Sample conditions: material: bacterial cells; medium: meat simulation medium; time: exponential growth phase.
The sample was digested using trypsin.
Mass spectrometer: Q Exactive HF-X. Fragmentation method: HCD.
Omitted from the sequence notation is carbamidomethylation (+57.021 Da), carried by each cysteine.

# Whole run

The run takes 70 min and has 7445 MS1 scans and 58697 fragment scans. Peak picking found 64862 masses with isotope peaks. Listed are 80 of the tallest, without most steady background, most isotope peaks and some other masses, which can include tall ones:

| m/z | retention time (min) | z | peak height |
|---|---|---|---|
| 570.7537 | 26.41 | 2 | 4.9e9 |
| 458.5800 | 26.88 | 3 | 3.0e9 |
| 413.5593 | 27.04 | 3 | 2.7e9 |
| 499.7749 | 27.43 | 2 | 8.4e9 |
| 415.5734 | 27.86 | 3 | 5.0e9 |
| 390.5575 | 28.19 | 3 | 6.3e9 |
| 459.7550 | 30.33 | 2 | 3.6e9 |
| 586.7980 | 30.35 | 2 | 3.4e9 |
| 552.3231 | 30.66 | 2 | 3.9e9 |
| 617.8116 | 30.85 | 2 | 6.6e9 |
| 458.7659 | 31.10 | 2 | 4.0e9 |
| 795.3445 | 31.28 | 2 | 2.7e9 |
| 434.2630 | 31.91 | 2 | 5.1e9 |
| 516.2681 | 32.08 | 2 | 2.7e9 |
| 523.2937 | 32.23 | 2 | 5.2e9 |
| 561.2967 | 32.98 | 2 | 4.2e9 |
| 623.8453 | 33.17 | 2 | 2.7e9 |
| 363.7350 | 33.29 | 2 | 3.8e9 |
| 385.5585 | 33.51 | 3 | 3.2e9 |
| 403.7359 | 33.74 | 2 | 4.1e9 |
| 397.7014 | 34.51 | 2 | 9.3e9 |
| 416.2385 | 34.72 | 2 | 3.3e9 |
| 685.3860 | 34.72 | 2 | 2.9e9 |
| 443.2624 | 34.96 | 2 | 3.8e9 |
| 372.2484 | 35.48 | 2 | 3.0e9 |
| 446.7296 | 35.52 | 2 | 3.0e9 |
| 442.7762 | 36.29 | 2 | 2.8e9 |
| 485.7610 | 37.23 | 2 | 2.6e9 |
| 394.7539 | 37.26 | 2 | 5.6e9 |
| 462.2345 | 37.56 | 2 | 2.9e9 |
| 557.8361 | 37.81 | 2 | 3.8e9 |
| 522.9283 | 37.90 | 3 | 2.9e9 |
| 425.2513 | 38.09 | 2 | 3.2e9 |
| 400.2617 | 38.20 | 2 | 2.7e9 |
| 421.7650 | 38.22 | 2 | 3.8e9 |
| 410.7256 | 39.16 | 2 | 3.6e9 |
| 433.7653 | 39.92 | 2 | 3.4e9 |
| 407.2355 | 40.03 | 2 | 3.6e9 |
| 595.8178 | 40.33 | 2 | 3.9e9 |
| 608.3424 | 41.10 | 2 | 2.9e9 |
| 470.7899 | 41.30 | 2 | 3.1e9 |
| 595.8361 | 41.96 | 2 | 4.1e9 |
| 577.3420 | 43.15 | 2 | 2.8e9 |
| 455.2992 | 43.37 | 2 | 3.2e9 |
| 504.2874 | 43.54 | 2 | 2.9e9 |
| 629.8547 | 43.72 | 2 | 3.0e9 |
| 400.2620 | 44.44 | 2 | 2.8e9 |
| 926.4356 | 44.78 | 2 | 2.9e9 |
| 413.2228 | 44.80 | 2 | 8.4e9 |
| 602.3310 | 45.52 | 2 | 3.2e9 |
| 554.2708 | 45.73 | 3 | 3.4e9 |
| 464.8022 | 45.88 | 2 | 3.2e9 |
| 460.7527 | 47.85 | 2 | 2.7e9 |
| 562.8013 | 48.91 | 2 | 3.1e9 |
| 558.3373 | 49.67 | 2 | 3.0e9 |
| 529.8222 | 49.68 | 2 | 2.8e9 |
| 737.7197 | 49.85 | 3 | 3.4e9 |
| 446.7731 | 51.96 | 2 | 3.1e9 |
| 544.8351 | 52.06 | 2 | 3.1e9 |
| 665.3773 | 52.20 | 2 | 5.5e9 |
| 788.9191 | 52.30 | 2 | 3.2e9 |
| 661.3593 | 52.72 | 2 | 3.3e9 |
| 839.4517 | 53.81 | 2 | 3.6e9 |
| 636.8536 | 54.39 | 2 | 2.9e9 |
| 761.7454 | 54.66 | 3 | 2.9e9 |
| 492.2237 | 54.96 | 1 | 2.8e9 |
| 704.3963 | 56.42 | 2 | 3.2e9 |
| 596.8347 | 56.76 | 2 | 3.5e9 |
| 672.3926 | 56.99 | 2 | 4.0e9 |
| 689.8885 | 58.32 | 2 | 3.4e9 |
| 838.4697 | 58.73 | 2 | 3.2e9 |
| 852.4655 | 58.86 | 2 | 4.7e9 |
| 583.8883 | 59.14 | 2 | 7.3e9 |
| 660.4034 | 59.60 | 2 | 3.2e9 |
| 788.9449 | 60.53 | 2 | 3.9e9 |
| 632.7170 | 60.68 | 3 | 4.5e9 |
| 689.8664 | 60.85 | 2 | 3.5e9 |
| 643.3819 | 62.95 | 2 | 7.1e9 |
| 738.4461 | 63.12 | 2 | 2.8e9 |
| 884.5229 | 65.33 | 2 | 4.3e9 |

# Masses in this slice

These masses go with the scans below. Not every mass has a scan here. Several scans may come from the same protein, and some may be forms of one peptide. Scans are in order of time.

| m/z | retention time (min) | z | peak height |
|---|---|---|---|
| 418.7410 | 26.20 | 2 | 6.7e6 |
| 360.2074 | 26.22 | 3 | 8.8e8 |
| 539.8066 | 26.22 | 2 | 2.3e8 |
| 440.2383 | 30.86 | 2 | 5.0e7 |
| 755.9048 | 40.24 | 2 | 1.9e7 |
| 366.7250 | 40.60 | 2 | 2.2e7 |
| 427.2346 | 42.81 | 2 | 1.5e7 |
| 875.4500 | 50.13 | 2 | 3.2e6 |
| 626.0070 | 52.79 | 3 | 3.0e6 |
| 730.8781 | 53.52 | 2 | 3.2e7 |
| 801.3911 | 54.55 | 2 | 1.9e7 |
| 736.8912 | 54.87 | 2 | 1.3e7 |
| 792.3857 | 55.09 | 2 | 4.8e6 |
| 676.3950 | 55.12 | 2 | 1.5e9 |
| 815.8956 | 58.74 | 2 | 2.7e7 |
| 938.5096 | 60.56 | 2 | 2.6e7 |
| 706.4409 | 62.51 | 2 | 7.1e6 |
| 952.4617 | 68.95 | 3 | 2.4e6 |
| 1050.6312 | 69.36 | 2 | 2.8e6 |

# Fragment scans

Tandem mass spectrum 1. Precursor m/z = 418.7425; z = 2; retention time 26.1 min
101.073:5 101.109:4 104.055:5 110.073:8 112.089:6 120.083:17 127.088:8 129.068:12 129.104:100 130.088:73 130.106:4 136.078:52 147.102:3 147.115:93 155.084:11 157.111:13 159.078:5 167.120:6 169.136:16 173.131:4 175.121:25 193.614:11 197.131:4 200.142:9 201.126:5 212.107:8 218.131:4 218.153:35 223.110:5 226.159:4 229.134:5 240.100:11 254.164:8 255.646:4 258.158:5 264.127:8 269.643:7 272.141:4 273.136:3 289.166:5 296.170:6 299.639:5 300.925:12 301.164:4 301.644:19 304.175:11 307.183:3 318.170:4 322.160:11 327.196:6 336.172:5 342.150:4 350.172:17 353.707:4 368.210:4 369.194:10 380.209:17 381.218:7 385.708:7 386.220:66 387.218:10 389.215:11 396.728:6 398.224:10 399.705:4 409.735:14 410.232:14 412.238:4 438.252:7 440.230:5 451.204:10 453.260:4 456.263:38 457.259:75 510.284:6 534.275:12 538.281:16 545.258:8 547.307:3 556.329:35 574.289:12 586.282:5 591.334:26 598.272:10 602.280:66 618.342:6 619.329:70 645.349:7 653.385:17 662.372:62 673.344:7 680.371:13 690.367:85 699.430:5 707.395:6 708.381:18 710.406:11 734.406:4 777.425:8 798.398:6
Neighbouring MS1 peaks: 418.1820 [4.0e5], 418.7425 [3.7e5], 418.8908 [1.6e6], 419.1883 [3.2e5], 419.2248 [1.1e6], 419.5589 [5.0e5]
Peak annotations: y1-H2O at 129.10 | y1 at 147.12 | b6 at 690.37 | y1-NH3 at 130.09 | b5 at 619.33 | a6 at 662.37 | immonium Y at 136.08 | b4 at 456.26 | y2 at 218.15 | a5 at 591.33 | prec-NH3 2+ at 410.23 | prec-H2O 2+ at 409.74 | y6 at 680.37 | y2-H2O at 200.14 | b2 at 254.16 | b4-H2O at 438.25 | y3 at 381.22 | b6-NH3 at 673.34 | immonium R-NH3 at 112.09 | y2-NH3 at 201.13 | b5-H2O 2+ at 301.16 | y1-H2O M+1 at 130.11 | immonium K at 101.11
Peptide candidates: {"RPTTYAK": "confident"}
Source protein: Peptide ABC transporter substrate-binding protein (oppA, A0A1D2KMJ9)

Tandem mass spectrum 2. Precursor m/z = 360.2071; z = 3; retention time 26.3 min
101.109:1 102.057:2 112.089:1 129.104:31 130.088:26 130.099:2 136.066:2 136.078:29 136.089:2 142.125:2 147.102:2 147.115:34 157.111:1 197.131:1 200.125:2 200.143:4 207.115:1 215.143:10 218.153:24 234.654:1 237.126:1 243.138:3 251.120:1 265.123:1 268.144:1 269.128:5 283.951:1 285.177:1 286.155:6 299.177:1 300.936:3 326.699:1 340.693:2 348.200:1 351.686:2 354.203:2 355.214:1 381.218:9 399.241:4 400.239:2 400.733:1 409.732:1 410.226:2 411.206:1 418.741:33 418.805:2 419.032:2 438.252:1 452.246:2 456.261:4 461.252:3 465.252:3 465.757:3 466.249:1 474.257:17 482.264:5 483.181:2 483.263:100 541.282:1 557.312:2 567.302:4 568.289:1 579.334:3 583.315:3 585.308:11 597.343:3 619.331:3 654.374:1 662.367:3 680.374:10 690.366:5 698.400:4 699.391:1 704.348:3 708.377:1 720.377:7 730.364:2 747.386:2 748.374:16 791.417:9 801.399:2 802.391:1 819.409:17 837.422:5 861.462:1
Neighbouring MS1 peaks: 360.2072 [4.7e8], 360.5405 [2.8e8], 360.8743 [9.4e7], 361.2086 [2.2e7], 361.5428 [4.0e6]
Against scan 1, the neutral mass is about 242.13 Da heavier. The two peak together, so the shorter may have broken off the longer in the ion source. The peaks in common include scan 1's y1, y2, y3 and y6. Moved by the same mass: scan 1's b4 to 698.40 (b6 here), b5 to 861.46 (b7 here).
Peak annotations: y8 2+ at 483.26 | y1 at 147.12 | y7 2+ at 418.74 | y1-H2O at 129.10 | immonium Y at 136.08 | y1-NH3 at 130.09 | y2 at 218.15 | y8-H2O 2+ at 474.26 | y6 at 680.37 | a2 at 215.14 | y3 at 381.22 | int ER at 286.16 | y4 at 482.26 | b3 at 399.24 | b6 at 698.40 | y2-H2O at 200.14 | int RPTT at 456.26 | b5-H2O at 579.33 | b2 at 243.14 | b5 at 597.34 | y6-H2O at 662.37 | y5 at 583.32 | b6-H2O 2+ at 340.69 | immonium E at 102.06 | prec-H2O 3+ at 354.20 | y7-NH3 2+ at 410.23 | b3 2+ at 200.13 | int TY-CO at 237.13 | int ER-H2O at 268.14 | int TY at 265.12 | immonium R-NH3 at 112.09 | immonium K at 101.11 | int RPT at 355.21 | b5 2+ at 299.18 | y7-H2O 2+ at 409.73 | b7 at 861.46
Peptide candidates: {"LERPTTYAK": "confident"}
Source protein: Peptide ABC transporter substrate-binding protein (oppA, A0A1D2KMJ9)

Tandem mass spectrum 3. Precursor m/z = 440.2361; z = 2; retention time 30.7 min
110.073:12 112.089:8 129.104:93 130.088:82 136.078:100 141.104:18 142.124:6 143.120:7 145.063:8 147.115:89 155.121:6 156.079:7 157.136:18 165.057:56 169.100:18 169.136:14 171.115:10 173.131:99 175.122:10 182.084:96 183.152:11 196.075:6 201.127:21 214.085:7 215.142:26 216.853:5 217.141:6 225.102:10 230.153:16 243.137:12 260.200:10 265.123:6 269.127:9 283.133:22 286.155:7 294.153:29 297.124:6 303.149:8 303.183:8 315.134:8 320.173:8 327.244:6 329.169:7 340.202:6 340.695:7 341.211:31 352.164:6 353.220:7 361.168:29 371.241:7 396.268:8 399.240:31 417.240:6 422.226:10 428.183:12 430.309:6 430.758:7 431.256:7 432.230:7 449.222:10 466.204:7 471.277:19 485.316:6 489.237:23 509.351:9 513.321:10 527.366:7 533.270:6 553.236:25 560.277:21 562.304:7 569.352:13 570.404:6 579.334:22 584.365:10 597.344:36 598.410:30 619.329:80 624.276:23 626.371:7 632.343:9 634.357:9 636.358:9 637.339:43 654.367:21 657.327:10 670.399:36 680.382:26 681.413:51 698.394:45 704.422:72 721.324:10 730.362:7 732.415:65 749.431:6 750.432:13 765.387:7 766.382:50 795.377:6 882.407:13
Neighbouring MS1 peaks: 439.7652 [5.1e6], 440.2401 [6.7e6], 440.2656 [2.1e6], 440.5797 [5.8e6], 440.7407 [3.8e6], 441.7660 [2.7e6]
Compared with scan 2, the neutral mass is about 199.14 Da lighter. Recurring here: scan 2's b2, b3, b5 and b6.
Peak annotations: immonium Y at 136.08 | y1 at 182.08 | y5-H2O at 619.33 | y6 at 766.38 | b6 at 698.39 | y5 at 637.34 | a6 at 670.40 | b5 at 597.34 | b3 at 399.24 | b6-H2O at 680.38 | a2 at 215.14 | b5-H2O at 579.33 | y2 at 283.13 | a5 at 569.35 | b2 at 243.14 | immonium R-NH3 at 112.09 | b6-H2O 2+ at 340.70 | y2-H2O at 265.12
Peptide candidates: {"LERPTTY": "confident"}
Source protein: Peptide ABC transporter substrate-binding protein (oppA, A0A1D2KMJ9)

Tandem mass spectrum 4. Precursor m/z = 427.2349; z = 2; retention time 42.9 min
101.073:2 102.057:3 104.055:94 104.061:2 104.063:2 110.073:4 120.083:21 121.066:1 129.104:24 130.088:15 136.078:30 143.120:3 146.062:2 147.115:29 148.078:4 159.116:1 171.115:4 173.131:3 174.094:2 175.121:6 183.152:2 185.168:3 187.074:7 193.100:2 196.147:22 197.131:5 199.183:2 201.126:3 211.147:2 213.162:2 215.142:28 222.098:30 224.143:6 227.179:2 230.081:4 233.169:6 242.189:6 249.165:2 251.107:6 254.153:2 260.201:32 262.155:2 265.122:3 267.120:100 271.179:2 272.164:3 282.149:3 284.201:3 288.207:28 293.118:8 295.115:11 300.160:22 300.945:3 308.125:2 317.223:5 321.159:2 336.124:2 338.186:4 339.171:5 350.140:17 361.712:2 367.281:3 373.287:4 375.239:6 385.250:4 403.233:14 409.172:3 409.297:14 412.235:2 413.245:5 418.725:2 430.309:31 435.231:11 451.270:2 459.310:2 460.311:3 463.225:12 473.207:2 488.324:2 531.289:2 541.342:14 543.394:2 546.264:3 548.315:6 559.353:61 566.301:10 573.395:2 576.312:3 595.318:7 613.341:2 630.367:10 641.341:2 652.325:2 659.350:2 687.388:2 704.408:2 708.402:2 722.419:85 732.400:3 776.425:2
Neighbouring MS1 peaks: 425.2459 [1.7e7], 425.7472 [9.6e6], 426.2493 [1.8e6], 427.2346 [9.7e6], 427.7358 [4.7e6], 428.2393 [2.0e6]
Peak annotations: a2 at 267.12 | immonium M at 104.06 | y6 at 722.42 | y5 at 559.35 | y2 at 260.20 | y4 at 430.31 | immonium Y at 136.08 | y1 at 147.12 | y1-H2O at 129.10 | int EGL at 300.16 | int YEG at 350.14 | y1-NH3 at 130.09 | y5-H2O at 541.34 | int YEGL at 463.23 | b2 at 295.12 | int YE at 293.12 | int EG at 187.07 | y2-H2O at 242.19 | int EGLL at 413.25 | y3 at 373.29 | int GL at 171.12 | int EGL-H2O at 282.15 | immonium E at 102.06 | int YE-CO at 265.12 | int GLL at 284.20 | int GL-CO at 143.12 | int LL at 227.18 | prec-NH3 2+ at 418.73 | y6 2+ at 361.71 | int LL-CO at 199.18 | y6-H2O at 704.41
Peptide candidates: {"MYEGLLK": "confident"}
Source protein: Threonine synthase (thrC, A0A1D2LFQ4)

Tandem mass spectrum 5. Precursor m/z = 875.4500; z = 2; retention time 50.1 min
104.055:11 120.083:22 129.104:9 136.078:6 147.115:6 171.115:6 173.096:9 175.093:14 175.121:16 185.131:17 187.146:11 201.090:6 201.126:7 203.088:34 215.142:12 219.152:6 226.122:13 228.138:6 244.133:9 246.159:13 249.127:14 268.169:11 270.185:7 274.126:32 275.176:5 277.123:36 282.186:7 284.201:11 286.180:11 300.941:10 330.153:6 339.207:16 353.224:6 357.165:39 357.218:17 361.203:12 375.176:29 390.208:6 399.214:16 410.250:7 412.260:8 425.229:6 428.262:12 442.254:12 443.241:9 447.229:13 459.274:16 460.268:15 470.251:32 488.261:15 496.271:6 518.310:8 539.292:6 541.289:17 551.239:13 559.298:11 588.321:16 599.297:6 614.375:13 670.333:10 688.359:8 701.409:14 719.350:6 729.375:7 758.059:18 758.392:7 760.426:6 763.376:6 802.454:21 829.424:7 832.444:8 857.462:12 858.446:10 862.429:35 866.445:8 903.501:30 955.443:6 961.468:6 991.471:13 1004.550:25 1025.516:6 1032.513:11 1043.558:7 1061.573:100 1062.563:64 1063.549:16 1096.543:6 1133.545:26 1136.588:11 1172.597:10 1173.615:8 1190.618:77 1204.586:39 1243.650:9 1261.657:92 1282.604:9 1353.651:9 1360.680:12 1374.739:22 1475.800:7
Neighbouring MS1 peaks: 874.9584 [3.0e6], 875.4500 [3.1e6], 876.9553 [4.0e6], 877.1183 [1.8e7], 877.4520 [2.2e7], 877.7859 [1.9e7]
Peak annotations: y12 at 1204.59 | b2 at 277.12 | y8 at 862.43 | y11 at 1133.55 | immonium F at 120.08 | a2 at 249.13 | y5 at 551.24 | y9 at 991.47 | b4 at 447.23 | y14 at 1360.68 | y2-H2O at 244.13 | y1-H2O at 129.10 | prec-H2O 2+ at 866.45 | b3 at 390.21 | y1 at 147.12
Peptide candidates: {"FELGVAAAEPTISSDDK": "fairly confident"}
Source protein: Peptide ABC transporter substrate-binding protein (oppA, A0A1D2KMJ9)

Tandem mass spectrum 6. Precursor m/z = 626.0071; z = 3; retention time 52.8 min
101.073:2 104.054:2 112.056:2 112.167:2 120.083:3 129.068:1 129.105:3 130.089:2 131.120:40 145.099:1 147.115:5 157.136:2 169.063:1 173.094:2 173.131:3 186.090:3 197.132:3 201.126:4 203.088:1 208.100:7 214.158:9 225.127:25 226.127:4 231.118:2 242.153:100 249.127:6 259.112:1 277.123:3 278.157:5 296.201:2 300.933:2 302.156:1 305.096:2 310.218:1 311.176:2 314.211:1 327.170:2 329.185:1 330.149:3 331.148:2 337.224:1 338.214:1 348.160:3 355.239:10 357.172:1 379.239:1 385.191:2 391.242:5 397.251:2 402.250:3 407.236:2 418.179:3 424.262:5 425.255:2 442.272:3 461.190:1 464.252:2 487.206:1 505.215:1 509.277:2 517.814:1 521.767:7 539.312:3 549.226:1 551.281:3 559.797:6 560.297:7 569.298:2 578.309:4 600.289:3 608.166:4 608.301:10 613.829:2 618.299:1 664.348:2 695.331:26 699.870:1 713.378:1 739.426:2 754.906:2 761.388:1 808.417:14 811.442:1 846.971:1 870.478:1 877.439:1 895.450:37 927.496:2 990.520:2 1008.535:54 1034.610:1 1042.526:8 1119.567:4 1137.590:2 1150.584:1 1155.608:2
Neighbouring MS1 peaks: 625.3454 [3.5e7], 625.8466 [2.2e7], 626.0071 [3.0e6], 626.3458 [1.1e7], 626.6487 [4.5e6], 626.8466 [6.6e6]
Peak annotations: b2 at 242.15 | b2-NH3 at 225.13 | b3 at 355.24 | a2 at 214.16 | y1 at 147.12 | y3 at 391.24 | b2-NH3 M+1 at 226.13 | int YSP-H2O at 330.15 | y1-H2O at 129.11 | int YSP at 348.16 | immonium F at 120.08 | y1-NH3 at 130.09 | immonium M at 104.05 | immonium Q at 101.07 | int LASG at 329.19 | b3-NH3 at 338.21 | y14 2+ at 761.39 | b13 2+ at 699.87 | b3-H2O at 337.22 | y9 at 1150.58
Peptide candidates: {"IQLASGGVMLQHYSPFK": "doubtful"}
Source protein: Monooxygenase (S-alkyl substrates) (cmoO, A0A2X0SA79), if the peptide is right
Probably mixed in: LQLSISGCLMK (2+), giving y2 at 278.16 | b4 at 442.27 | y5 at 608.30 | y6 at 695.33 | y7 at 808.42 | y8 at 895.45 | y9 at 1008.54

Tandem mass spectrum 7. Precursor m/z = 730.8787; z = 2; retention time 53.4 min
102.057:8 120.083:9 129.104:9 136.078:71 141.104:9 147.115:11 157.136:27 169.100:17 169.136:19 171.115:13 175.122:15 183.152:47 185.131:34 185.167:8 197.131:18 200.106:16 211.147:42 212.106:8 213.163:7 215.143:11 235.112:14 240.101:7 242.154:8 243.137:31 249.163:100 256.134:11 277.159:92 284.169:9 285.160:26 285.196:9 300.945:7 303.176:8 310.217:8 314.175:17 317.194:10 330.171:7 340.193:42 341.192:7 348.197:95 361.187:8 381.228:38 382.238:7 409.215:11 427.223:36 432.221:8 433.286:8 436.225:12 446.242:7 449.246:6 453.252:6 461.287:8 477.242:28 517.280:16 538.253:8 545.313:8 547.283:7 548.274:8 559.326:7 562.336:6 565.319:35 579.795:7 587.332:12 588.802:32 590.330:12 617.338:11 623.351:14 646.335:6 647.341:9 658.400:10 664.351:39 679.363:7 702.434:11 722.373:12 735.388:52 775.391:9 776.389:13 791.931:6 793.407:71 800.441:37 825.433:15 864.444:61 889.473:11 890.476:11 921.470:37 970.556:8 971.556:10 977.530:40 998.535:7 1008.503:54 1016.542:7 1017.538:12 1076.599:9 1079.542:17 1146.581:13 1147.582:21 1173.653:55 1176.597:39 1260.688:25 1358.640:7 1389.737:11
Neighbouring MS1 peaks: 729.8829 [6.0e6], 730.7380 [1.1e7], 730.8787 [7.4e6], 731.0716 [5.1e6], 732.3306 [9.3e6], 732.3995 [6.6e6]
Peak annotations: y9 at 1008.50 | y7 at 735.39 | y6 at 664.35 | y11 at 1176.60 | y8 at 921.47 | y11 2+ at 588.80 | b3 at 285.16 | y10 at 1079.54 | y5 at 517.28 | y1 at 175.12 | b2 at 171.12 | b5-NH3 at 436.23 | y3 at 317.19 | immonium F at 120.08 | immonium E at 102.06 | y4 at 446.24 | y11-H2O 2+ at 579.80 | b5 at 453.25 | y6-H2O at 646.34
Peptide candidates: {"IGNPASWAFAEAAR": "confident"}
Source protein: Threonine synthase (thrC, A0A1D2LFQ4)
Probably mixed in: IYALEPLESPVLAGGNPSPHK (3+), giving y1 at 147.12 | b2 at 277.16 | b3 at 348.20 | y3 at 381.23 | y5 at 565.32 | b5 at 590.33 | y6 at 679.36 | y8 at 793.41 | y9 at 864.44 | y10 at 977.53 | b9 at 1016.54 | y11 at 1076.60 | y12 at 1173.65 | y13 at 1260.69 | y14 at 1389.74

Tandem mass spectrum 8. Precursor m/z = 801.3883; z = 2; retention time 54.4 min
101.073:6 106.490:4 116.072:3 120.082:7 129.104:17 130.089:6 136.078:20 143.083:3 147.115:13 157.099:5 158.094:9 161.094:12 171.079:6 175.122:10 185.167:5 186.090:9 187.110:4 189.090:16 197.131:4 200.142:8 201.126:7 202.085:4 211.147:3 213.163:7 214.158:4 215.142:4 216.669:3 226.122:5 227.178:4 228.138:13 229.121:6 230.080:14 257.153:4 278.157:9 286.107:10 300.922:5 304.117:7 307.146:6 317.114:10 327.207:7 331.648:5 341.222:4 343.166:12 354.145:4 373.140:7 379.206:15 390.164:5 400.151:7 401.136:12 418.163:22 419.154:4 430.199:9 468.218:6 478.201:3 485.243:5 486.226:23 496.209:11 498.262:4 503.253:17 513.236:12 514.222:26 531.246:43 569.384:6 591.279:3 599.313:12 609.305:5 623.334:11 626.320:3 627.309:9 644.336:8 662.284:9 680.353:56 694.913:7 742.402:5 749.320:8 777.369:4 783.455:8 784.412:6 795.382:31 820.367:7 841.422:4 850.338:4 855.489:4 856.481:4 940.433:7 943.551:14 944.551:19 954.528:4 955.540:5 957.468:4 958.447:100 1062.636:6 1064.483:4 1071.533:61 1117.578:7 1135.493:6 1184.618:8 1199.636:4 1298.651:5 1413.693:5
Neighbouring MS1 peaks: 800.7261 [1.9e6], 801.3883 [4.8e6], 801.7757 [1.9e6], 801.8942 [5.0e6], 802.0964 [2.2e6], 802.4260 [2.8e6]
Peak annotations: y8 at 958.45 | y9 at 1071.53 | y6 at 680.35 | b5 at 531.25 | y7 at 795.38 | b5-NH3 at 514.22 | b4 at 418.16 | immonium Y at 136.08 | a5 at 503.25 | y1-H2O at 129.10 | b2 at 189.09 | y3 at 379.21 | int DN at 230.08 | int NL at 228.14 | y1 at 147.12 | b5-H2O at 513.24 | int DNL at 343.17 | a2 at 161.09 | b4-NH3 at 401.14 | y5 at 623.33 | b3-H2O at 286.11 | int SDN at 317.11 | y2 at 278.16 | int SDNL at 430.20 | b6-NH3 at 627.31 | y10 at 1184.62 | int NL-CO at 200.14 | b6 at 644.34 | b3 at 304.12 | y8-H2O at 940.43 | immonium F at 120.08 | b4-H2O at 400.15 | b2-H2O at 171.08 | y1-NH3 at 130.09 | y12 at 1413.69 | y11 at 1298.65 | y7-H2O at 777.37 | int LI at 227.18 | int NLI at 341.22 | int DN-CO at 202.09 | b6-H2O at 626.32
Peptide candidates: {"TSDNLIYN[Deamidated]GPFTMK": "confident"}
Source protein: Peptide ABC transporter substrate-binding protein (oppA, A0A1D2KMJ9)

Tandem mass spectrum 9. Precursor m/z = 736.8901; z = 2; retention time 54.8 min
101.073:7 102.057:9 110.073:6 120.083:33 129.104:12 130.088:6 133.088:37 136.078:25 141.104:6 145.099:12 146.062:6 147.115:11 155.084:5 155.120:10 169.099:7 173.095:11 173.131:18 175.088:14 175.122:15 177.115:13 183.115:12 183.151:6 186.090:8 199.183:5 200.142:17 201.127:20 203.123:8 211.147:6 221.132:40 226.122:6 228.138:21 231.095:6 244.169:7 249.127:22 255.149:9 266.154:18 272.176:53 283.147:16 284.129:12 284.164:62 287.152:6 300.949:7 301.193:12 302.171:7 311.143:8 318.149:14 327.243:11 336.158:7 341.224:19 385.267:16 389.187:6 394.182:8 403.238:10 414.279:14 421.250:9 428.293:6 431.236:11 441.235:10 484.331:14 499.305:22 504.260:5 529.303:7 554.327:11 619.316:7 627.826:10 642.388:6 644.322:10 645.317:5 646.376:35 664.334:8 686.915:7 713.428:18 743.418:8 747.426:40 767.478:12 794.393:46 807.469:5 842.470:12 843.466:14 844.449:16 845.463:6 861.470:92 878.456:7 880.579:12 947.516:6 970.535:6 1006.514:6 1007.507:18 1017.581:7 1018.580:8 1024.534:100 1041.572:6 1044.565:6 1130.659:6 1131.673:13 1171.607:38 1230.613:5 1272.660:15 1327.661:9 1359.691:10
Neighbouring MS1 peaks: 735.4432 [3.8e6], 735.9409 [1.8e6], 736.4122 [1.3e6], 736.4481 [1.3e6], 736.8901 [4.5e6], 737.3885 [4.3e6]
Peak annotations: y8 at 1024.53 | y7 at 861.47 | b3-H2O at 284.16 | y2 at 272.18 | y6 at 747.43 | int TF-CO at 221.13 | y9 at 1171.61 | y5 at 646.38 | immonium F at 120.08 | immonium Y at 136.08 | int TF at 249.13 | y4 at 499.31 | int NL at 228.14 | b2 at 201.13 | a2 at 173.13 | y8-NH3 at 1007.51 | int NL-CO at 200.14 | int FY-CO at 283.15 | y7-NH3 at 844.45 | y10 at 1272.66 | y1 at 175.12 | int STF-H2O at 318.15 | y7-H2O at 843.47 | b2-H2O at 183.12 | y7 2+ at 431.24 | y10-H2O 2+ at 627.83 | y11 at 1359.69 | y2-NH3 at 255.15 | int FY at 311.14 | int STF at 336.16 | int LP at 211.15 | int LP-CO at 183.15 | y8-NH3 2+ at 504.26
Peptide candidates: {"LSTFYNTFNLPR": "confident"}
Source protein: Oxidoreductase (CNY62_09315, A0A1D2LFT8)

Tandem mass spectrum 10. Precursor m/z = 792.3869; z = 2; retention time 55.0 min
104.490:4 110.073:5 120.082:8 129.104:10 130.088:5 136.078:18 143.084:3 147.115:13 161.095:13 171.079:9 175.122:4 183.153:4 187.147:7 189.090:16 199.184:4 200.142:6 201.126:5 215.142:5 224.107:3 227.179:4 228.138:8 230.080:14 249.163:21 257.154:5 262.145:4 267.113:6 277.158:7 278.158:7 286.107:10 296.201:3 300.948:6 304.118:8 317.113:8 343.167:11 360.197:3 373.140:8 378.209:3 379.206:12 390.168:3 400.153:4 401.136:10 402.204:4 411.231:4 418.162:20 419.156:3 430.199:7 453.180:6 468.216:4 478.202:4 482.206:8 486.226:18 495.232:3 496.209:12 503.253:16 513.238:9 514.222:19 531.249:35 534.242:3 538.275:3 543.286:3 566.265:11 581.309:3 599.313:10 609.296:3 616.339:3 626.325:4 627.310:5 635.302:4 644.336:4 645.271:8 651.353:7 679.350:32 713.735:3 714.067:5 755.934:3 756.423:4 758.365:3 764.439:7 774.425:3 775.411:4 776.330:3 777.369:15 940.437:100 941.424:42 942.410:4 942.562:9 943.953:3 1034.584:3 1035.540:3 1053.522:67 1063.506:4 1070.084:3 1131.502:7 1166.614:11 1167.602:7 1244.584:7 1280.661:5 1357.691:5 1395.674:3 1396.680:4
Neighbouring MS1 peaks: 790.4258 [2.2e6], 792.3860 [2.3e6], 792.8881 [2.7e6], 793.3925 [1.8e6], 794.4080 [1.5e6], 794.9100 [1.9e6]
Against scan 8, this peptide measures about 18.00 Da lighter. Recurring here: scan 8's b2, b3, b4, b5, b6, y1, y2 and y3. Moved by the same mass: scan 8's y7 to 777.37, y8 to 940.44, y9 to 1053.52, y10 to 1166.61, y11 to 1280.66.
Peak annotations: y8 at 940.44 | y9 at 1053.52 | b5 at 531.25 | int IY-CO at 249.16 | b4 at 418.16 | b5-NH3 at 514.22 | immonium Y at 136.08 | b2 at 189.09 | a5 at 503.25 | y7 at 777.37 | int DN at 230.08 | y1 at 147.12 | a2 at 161.10 | y3 at 379.21 | y10 at 1166.61 | int DNL at 343.17 | b4-NH3 at 401.14 | b3-H2O at 286.11 | y1-H2O at 129.10 | b2-H2O at 171.08 | b5-H2O at 513.24 | int NL at 228.14 | int SDN at 317.11 | b3 at 304.12 | immonium F at 120.08 | int SDNL at 430.20 | y2 at 278.16 | int IY at 277.16 | int NL-CO at 200.14 | y11 at 1280.66 | y1-NH3 at 130.09 | b6-NH3 at 627.31 | b4-H2O at 400.15 | b6-H2O at 626.33 | b6 at 644.34 | y12 M+1 at 1396.68 | int LI-CO at 199.18 | int LI at 227.18 | y12 at 1395.67 | a6 at 616.34 | a4 at 390.17
Peptide candidates: {"TSDNLIYN[Ammonia-loss]GPFTMK": "leaning"}
Source protein: Peptide ABC transporter substrate-binding protein (oppA, A0A1D2KMJ9), if the peptide is right

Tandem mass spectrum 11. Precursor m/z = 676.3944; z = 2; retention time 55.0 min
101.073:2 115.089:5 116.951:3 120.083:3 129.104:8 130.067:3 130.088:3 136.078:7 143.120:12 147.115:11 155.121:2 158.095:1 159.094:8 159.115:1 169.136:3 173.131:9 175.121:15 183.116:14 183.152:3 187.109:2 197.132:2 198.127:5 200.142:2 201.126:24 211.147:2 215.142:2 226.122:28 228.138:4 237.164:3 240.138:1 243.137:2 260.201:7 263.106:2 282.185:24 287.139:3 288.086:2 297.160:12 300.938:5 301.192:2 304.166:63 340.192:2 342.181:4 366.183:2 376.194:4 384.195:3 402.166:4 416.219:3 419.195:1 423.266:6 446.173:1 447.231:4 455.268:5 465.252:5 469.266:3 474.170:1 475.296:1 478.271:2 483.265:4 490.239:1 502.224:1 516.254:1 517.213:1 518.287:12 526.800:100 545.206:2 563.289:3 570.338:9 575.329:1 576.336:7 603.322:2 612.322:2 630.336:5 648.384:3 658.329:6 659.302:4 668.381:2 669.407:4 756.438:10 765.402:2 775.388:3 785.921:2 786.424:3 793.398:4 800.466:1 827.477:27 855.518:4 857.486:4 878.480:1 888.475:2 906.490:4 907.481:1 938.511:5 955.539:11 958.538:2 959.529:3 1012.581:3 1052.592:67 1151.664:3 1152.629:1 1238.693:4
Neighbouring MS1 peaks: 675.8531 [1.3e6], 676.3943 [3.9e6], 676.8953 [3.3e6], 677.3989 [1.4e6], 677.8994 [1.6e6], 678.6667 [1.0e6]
Peak annotations: y9 2+ at 526.80 | y9 at 1052.59 | int PQ at 226.12 | y7 at 827.48 | b3-H2O at 282.19 | b2 at 201.13 | b2-H2O at 183.12 | int PQA at 297.16 | y9-NH3 2+ at 518.29 | y8 at 955.54 | y1 at 147.12 | y6 at 756.44 | a2 at 173.13 | y4 at 570.34 | y1-H2O at 129.10 | y2 at 260.20 | immonium Y at 136.08 | y10 2+ at 576.34 | y3 at 423.27 | int PQ-CO at 198.13 | int PQASVF at 630.34 | y8-NH3 at 938.51 | int PQASV at 483.27 | y5 at 669.41 | y11 at 1238.69 | int PQAS at 384.20 | y1-NH3 at 130.09 | y10 at 1151.66 | y8-H2O 2+ at 469.27 | immonium F at 120.08 | int QAS at 287.14 | int VP-CO at 169.14 | int VP at 197.13 | int SV at 187.11 | immonium Q at 101.07 | y8 2+ at 478.27 | int SV-CO at 159.12
Peptide candidates: {"ISVPQASVFYLK": "confident"}
Source protein: Peptide ABC transporter substrate-binding protein (oppA, A0A1D2KMJ9)

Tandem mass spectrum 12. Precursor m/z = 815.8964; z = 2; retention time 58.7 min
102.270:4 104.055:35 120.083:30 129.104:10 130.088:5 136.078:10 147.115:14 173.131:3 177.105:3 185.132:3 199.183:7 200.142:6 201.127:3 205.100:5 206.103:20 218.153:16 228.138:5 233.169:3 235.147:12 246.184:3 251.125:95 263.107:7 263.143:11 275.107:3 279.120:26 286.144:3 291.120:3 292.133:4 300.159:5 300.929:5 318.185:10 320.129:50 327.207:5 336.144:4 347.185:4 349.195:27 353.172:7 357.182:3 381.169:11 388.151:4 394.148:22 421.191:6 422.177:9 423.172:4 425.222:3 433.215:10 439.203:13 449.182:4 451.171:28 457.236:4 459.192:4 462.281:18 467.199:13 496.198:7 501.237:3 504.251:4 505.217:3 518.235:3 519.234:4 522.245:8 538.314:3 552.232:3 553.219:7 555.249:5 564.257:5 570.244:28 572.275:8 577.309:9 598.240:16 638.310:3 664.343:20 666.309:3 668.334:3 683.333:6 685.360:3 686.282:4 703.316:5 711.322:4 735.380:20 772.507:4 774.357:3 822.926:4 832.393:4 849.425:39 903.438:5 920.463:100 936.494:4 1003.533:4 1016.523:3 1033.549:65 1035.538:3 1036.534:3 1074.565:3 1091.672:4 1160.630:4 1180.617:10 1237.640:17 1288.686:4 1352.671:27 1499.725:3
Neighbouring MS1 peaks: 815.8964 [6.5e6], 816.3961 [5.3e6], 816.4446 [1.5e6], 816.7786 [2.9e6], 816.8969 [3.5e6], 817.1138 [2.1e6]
Peak annotations: y9 at 920.46 | a2 at 251.13 | y10 at 1033.55 | int FDG at 320.13 | y8 at 849.43 | immonium M at 104.06 | immonium F at 120.08 | a5 at 570.24 | b4 at 451.17 | y3 at 349.20 | y13 at 1352.67 | b2 at 279.12 | b3 at 394.15 | y6 at 664.34 | y7 at 735.38 | y4 at 462.28 | y12 at 1237.64 | y2 at 218.15 | b5 at 598.24 | y1 at 147.12 | int FDGF at 467.20 | y1-H2O at 129.10 | int DGFI at 433.22 | int GFI at 318.19 | y11 at 1180.62 | y5 at 577.31 | int FD at 263.11 | y2-H2O at 200.14 | a6 at 683.33 | y1-NH3 at 130.09 | y9-NH3 at 903.44 | int GF at 205.10 | y8-NH3 at 832.39 | int NASD at 388.15 | b6 at 711.32 | int IA at 185.13 | int GF-CO at 177.11 | y10-NH3 at 1016.52 | y2-NH3 at 201.13
Peptide candidates: {"MFDGFIANASDIMAK": "confident"}
Source protein: Peptide ABC transporter substrate-binding protein (oppA, A0A1D2KMJ9)

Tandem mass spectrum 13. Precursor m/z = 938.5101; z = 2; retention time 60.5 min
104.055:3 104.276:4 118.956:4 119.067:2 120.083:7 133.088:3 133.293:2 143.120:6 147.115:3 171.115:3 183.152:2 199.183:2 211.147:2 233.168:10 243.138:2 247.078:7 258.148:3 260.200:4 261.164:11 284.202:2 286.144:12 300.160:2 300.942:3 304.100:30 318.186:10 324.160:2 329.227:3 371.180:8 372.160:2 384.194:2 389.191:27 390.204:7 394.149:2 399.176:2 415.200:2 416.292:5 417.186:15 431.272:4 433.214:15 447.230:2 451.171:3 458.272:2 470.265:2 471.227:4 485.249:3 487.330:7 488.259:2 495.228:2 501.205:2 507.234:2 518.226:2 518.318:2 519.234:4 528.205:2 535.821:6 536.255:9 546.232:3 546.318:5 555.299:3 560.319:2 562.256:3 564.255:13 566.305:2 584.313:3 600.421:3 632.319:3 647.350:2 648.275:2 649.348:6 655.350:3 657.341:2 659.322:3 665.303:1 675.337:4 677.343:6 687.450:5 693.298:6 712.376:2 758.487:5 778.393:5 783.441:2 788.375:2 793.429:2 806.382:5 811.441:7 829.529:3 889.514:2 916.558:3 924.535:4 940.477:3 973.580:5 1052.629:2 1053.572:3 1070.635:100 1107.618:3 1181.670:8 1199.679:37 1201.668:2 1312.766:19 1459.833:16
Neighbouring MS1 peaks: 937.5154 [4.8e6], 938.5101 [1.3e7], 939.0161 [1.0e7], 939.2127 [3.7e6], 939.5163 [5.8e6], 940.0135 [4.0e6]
Peak annotations: y12 at 1070.64 | y13 at 1199.68 | b3 at 304.10 | a4 at 389.19 | y14 at 1312.77 | y15 at 1459.83 | b4 at 417.19 | int DGIF at 433.21 | b5 at 564.26 | int DGI at 286.14 | int IF at 261.16 | int IF-CO at 233.17 | int GIF at 318.19 | y13-H2O at 1181.67 | int FIE at 390.20 | b2 at 247.08 | y5 at 487.33 | immonium F at 120.08 | a6 at 649.35 | int GI-CO at 143.12 | b6 at 677.34 | y12 2+ at 535.82 | y4 at 416.29 | y7 at 687.45 | y11 at 973.58 | y8 at 758.49 | b7 at 806.38 | a7 at 778.39 | int PGSAAS at 471.23 | int GIFI at 431.27 | y2 at 260.20 | int GI at 171.12 | y9 at 829.53 | y10 at 916.56 | y1 at 147.12 | y6 at 600.42 | immonium M at 104.06 | int PGSAA at 384.19 | y12-H2O at 1052.63 | int IE at 243.14 | b7-H2O at 788.38 | b4-H2O at 399.18
Peptide candidates: {"MDGIFIEPGSAASLAGVIK": "confident"}
Source protein: Threonine synthase (thrC, A0A1D2LFQ4)

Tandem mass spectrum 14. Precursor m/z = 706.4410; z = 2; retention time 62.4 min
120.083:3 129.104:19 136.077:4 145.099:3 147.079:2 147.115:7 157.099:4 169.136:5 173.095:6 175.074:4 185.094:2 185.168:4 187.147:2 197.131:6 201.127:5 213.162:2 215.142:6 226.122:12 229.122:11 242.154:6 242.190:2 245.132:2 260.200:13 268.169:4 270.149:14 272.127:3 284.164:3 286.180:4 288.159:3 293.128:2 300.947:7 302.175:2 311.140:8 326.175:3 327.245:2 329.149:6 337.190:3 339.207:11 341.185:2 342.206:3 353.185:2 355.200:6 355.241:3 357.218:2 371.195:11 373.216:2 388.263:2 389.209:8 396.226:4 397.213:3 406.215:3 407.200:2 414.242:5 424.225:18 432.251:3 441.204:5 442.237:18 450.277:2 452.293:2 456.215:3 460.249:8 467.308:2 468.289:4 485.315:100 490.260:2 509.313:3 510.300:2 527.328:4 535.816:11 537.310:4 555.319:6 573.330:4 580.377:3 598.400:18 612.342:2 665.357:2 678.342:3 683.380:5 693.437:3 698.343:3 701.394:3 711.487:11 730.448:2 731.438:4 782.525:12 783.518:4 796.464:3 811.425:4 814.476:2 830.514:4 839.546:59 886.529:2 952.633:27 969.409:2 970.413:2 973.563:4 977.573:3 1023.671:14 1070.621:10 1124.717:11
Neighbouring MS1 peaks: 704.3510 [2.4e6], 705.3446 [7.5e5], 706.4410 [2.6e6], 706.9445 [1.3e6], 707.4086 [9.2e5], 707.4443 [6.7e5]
Peak annotations: y4 at 485.32 | y8 at 839.55 | y9 at 952.63 | y1-H2O at 129.10 | b5-H2O at 442.24 | y5 at 598.40 | b3-H2O at 270.15 | y10 at 1023.67 | y2 at 260.20 | int PQ at 226.12 | y7 at 782.53 | int LPQ at 339.21 | y11 at 1124.72 | y6 at 711.49 | b4-H2O at 371.20 | b5 at 460.25 | b4 at 389.21 | y1 at 147.12 | int QL at 242.15 | int IT-H2O at 197.13 | int TA at 173.10 | int IT at 215.14 | b6-H2O at 555.32 | b8-H2O at 683.38 | int SI at 201.13 | int ITA-H2O at 268.17 | int ITA at 286.18 | y4-NH3 at 468.29 | b6 at 573.33 | b2 at 175.07 | b8 at 701.39 | b3 at 288.16 | int SIT-H2O at 284.16 | a5 at 432.25 | int LGAL at 355.24 | b9-H2O at 796.46 | int TA-CO at 145.10 | int SITA at 373.22 | b7-H2O at 612.34 | a2 at 147.08 | y2-H2O at 242.19 | int LLPQ at 452.29 | y3 at 388.26 | int IT-CO at 187.15 | b9 at 814.48 | int SIT at 302.18
Peptide candidates: {"SSITALGALLPQLK": "confident"}
Source protein: Monooxygenase (S-alkyl substrates) (cmoO, A0A2X0SA79)

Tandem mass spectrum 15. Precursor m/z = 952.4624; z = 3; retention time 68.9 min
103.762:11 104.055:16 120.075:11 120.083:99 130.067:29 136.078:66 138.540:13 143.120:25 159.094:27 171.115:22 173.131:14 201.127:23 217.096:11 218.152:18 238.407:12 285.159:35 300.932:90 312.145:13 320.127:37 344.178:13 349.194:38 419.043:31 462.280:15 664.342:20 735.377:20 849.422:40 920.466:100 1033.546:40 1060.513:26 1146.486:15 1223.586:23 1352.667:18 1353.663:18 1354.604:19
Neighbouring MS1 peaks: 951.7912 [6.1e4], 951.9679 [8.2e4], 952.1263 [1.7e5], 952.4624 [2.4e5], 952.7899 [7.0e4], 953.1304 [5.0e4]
Peak annotations: y9 at 920.47 | immonium F at 120.08 | immonium Y at 136.08 | y8 at 849.42 | y10 at 1033.55 | y3 at 349.19 | int FDG at 320.13 | b3 at 285.16 | b11 at 1060.51 | a2 at 143.12 | b12 at 1223.59 | y2-NH3 at 201.13 | b2 at 171.12 | y7 at 735.38 | y6 at 664.34 | y13 M+1 at 1353.66 | y13 at 1352.67 | y2 at 218.15 | immonium M at 104.06 | y4 at 462.28
Peptide candidates: {"AVNPATGSQYAYMFDGFIANASDIMAK via the M+2 peak": "confident"}
Source protein: Peptide ABC transporter substrate-binding protein (oppA, A0A1D2KMJ9)

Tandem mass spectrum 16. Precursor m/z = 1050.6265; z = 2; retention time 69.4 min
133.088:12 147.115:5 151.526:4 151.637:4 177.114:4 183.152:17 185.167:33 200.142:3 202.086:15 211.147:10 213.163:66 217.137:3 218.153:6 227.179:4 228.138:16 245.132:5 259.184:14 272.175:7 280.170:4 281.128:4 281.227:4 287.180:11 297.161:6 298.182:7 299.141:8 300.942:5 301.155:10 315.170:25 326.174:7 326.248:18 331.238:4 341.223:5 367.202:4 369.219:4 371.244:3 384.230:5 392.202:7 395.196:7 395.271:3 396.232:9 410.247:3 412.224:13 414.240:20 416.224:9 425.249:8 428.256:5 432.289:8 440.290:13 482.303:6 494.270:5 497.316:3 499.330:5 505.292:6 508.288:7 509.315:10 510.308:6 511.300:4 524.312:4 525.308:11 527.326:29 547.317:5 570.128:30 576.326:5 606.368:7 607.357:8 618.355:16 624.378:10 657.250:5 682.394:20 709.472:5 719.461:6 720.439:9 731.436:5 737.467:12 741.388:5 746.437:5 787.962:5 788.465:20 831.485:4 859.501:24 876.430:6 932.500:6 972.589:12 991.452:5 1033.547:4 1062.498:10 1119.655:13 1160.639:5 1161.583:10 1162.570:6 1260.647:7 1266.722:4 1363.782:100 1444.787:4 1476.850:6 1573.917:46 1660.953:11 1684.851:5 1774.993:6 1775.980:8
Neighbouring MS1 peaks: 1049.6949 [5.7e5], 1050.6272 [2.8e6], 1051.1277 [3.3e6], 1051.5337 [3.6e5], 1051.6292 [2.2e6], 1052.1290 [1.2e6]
Peak annotations: y13 at 1363.78 | b2 at 213.16 | y15 at 1573.92 | a2 at 185.17 | b5 at 527.33 | int INS at 315.17 | y9 at 859.50 | y8 at 788.47 | y13 2+ at 682.39 | b3 at 326.25 | int PI-CO at 183.15 | y6 at 618.36 | int IN at 228.14 | int NS at 202.09 | int INSP at 412.22 | b4 at 440.29 | y11 at 1119.66 | y10 at 972.59 | b7 at 737.47 | y16 at 1660.95 | b5-H2O at 509.32 | b6 at 624.38 | int PI at 211.15 | b7-NH3 at 720.44 | b6-NH3 at 607.36 | int NSP at 299.14 | y4 at 432.29 | int SPI at 298.18 | b6-H2O at 606.37 | int PFF at 392.20 | int INS-H2O at 297.16 | y17 at 1774.99 | y2 at 218.15 | b7-H2O at 719.46 | y14 at 1476.85 | a7 at 709.47 | y5 at 547.32 | a5 at 499.33 | int PFFIA at 576.33 | int IIN at 341.22 | int IINS at 428.26 | int PF at 245.13 | y7 at 731.44 | y1 at 147.12 | int II at 227.18 | y12 at 1266.72 | int SPI-H2O at 280.17 | y3 at 331.24 | int NSP-H2O at 281.13 | y2-H2O at 200.14 | int PF-CO at 217.14
Peptide candidates: {"VIINSPIPFFIAGIADTLAK": "confident"}
Source protein: Oxidoreductase (CNY62_09315, A0A1D2LFT8)

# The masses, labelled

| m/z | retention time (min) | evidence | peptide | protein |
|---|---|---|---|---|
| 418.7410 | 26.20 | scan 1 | RPTTYAK | oppA |
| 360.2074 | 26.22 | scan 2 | LERPTTYAK | oppA |
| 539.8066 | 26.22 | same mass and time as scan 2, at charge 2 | LERPTTYAK | oppA |
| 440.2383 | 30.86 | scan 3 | LERPTTY | oppA |
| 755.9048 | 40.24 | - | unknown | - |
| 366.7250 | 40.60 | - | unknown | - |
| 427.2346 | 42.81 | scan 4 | MYEGLLK | thrC |
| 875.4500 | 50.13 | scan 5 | FELGVAAAEPTISSDDK | oppA |
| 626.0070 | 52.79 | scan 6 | IQLASGGVMLQHYSPFK (only a guess) | cmoO, if the peptide is right |
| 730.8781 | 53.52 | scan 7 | IGNPASWAFAEAAR | thrC |
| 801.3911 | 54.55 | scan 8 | TSDNLIYN[Deamidated]GPFTMK | oppA |
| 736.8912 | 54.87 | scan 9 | LSTFYNTFNLPR | Oxidoreductase (A0A1D2LFT8) |
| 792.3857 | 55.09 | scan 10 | TSDNLIYN[Ammonia-loss]GPFTMK (uncertain) | oppA, if the peptide is right |
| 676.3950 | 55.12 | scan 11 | ISVPQASVFYLK | oppA |
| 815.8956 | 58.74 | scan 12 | MFDGFIANASDIMAK | oppA |
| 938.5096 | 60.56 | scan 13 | MDGIFIEPGSAASLAGVIK | thrC |
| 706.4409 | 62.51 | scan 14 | SSITALGALLPQLK | cmoO |
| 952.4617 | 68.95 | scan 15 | AVNPATGSQYAYMFDGFIANASDIMAK via the M+2 peak | oppA |
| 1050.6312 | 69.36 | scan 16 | VIINSPIPFFIAGIADTLAK | Oxidoreductase (A0A1D2LFT8) |

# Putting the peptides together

- Scans 1, 2, 3, 5, 8, 11, 12 and 15: 8 peptides of Peptide ABC transporter substrate-binding protein (oppA, A0A1D2KMJ9). These scans cover residues 82-98, 128-154, 175-183, 209-222 and 290-301 of its 554 residues. Scan 10 may belong here too.
- Scans 4, 7 and 13: 3 peptides of Threonine synthase (thrC, A0A1D2LFQ4). These scans cover residues 1-7, 240-253 and 278-296 of its 351 residues.
- Scans 9 and 16: 2 peptides of Oxidoreductase (CNY62_09315, A0A1D2LFT8). These scans cover residues 158-177 and 298-309 of its 362 residues.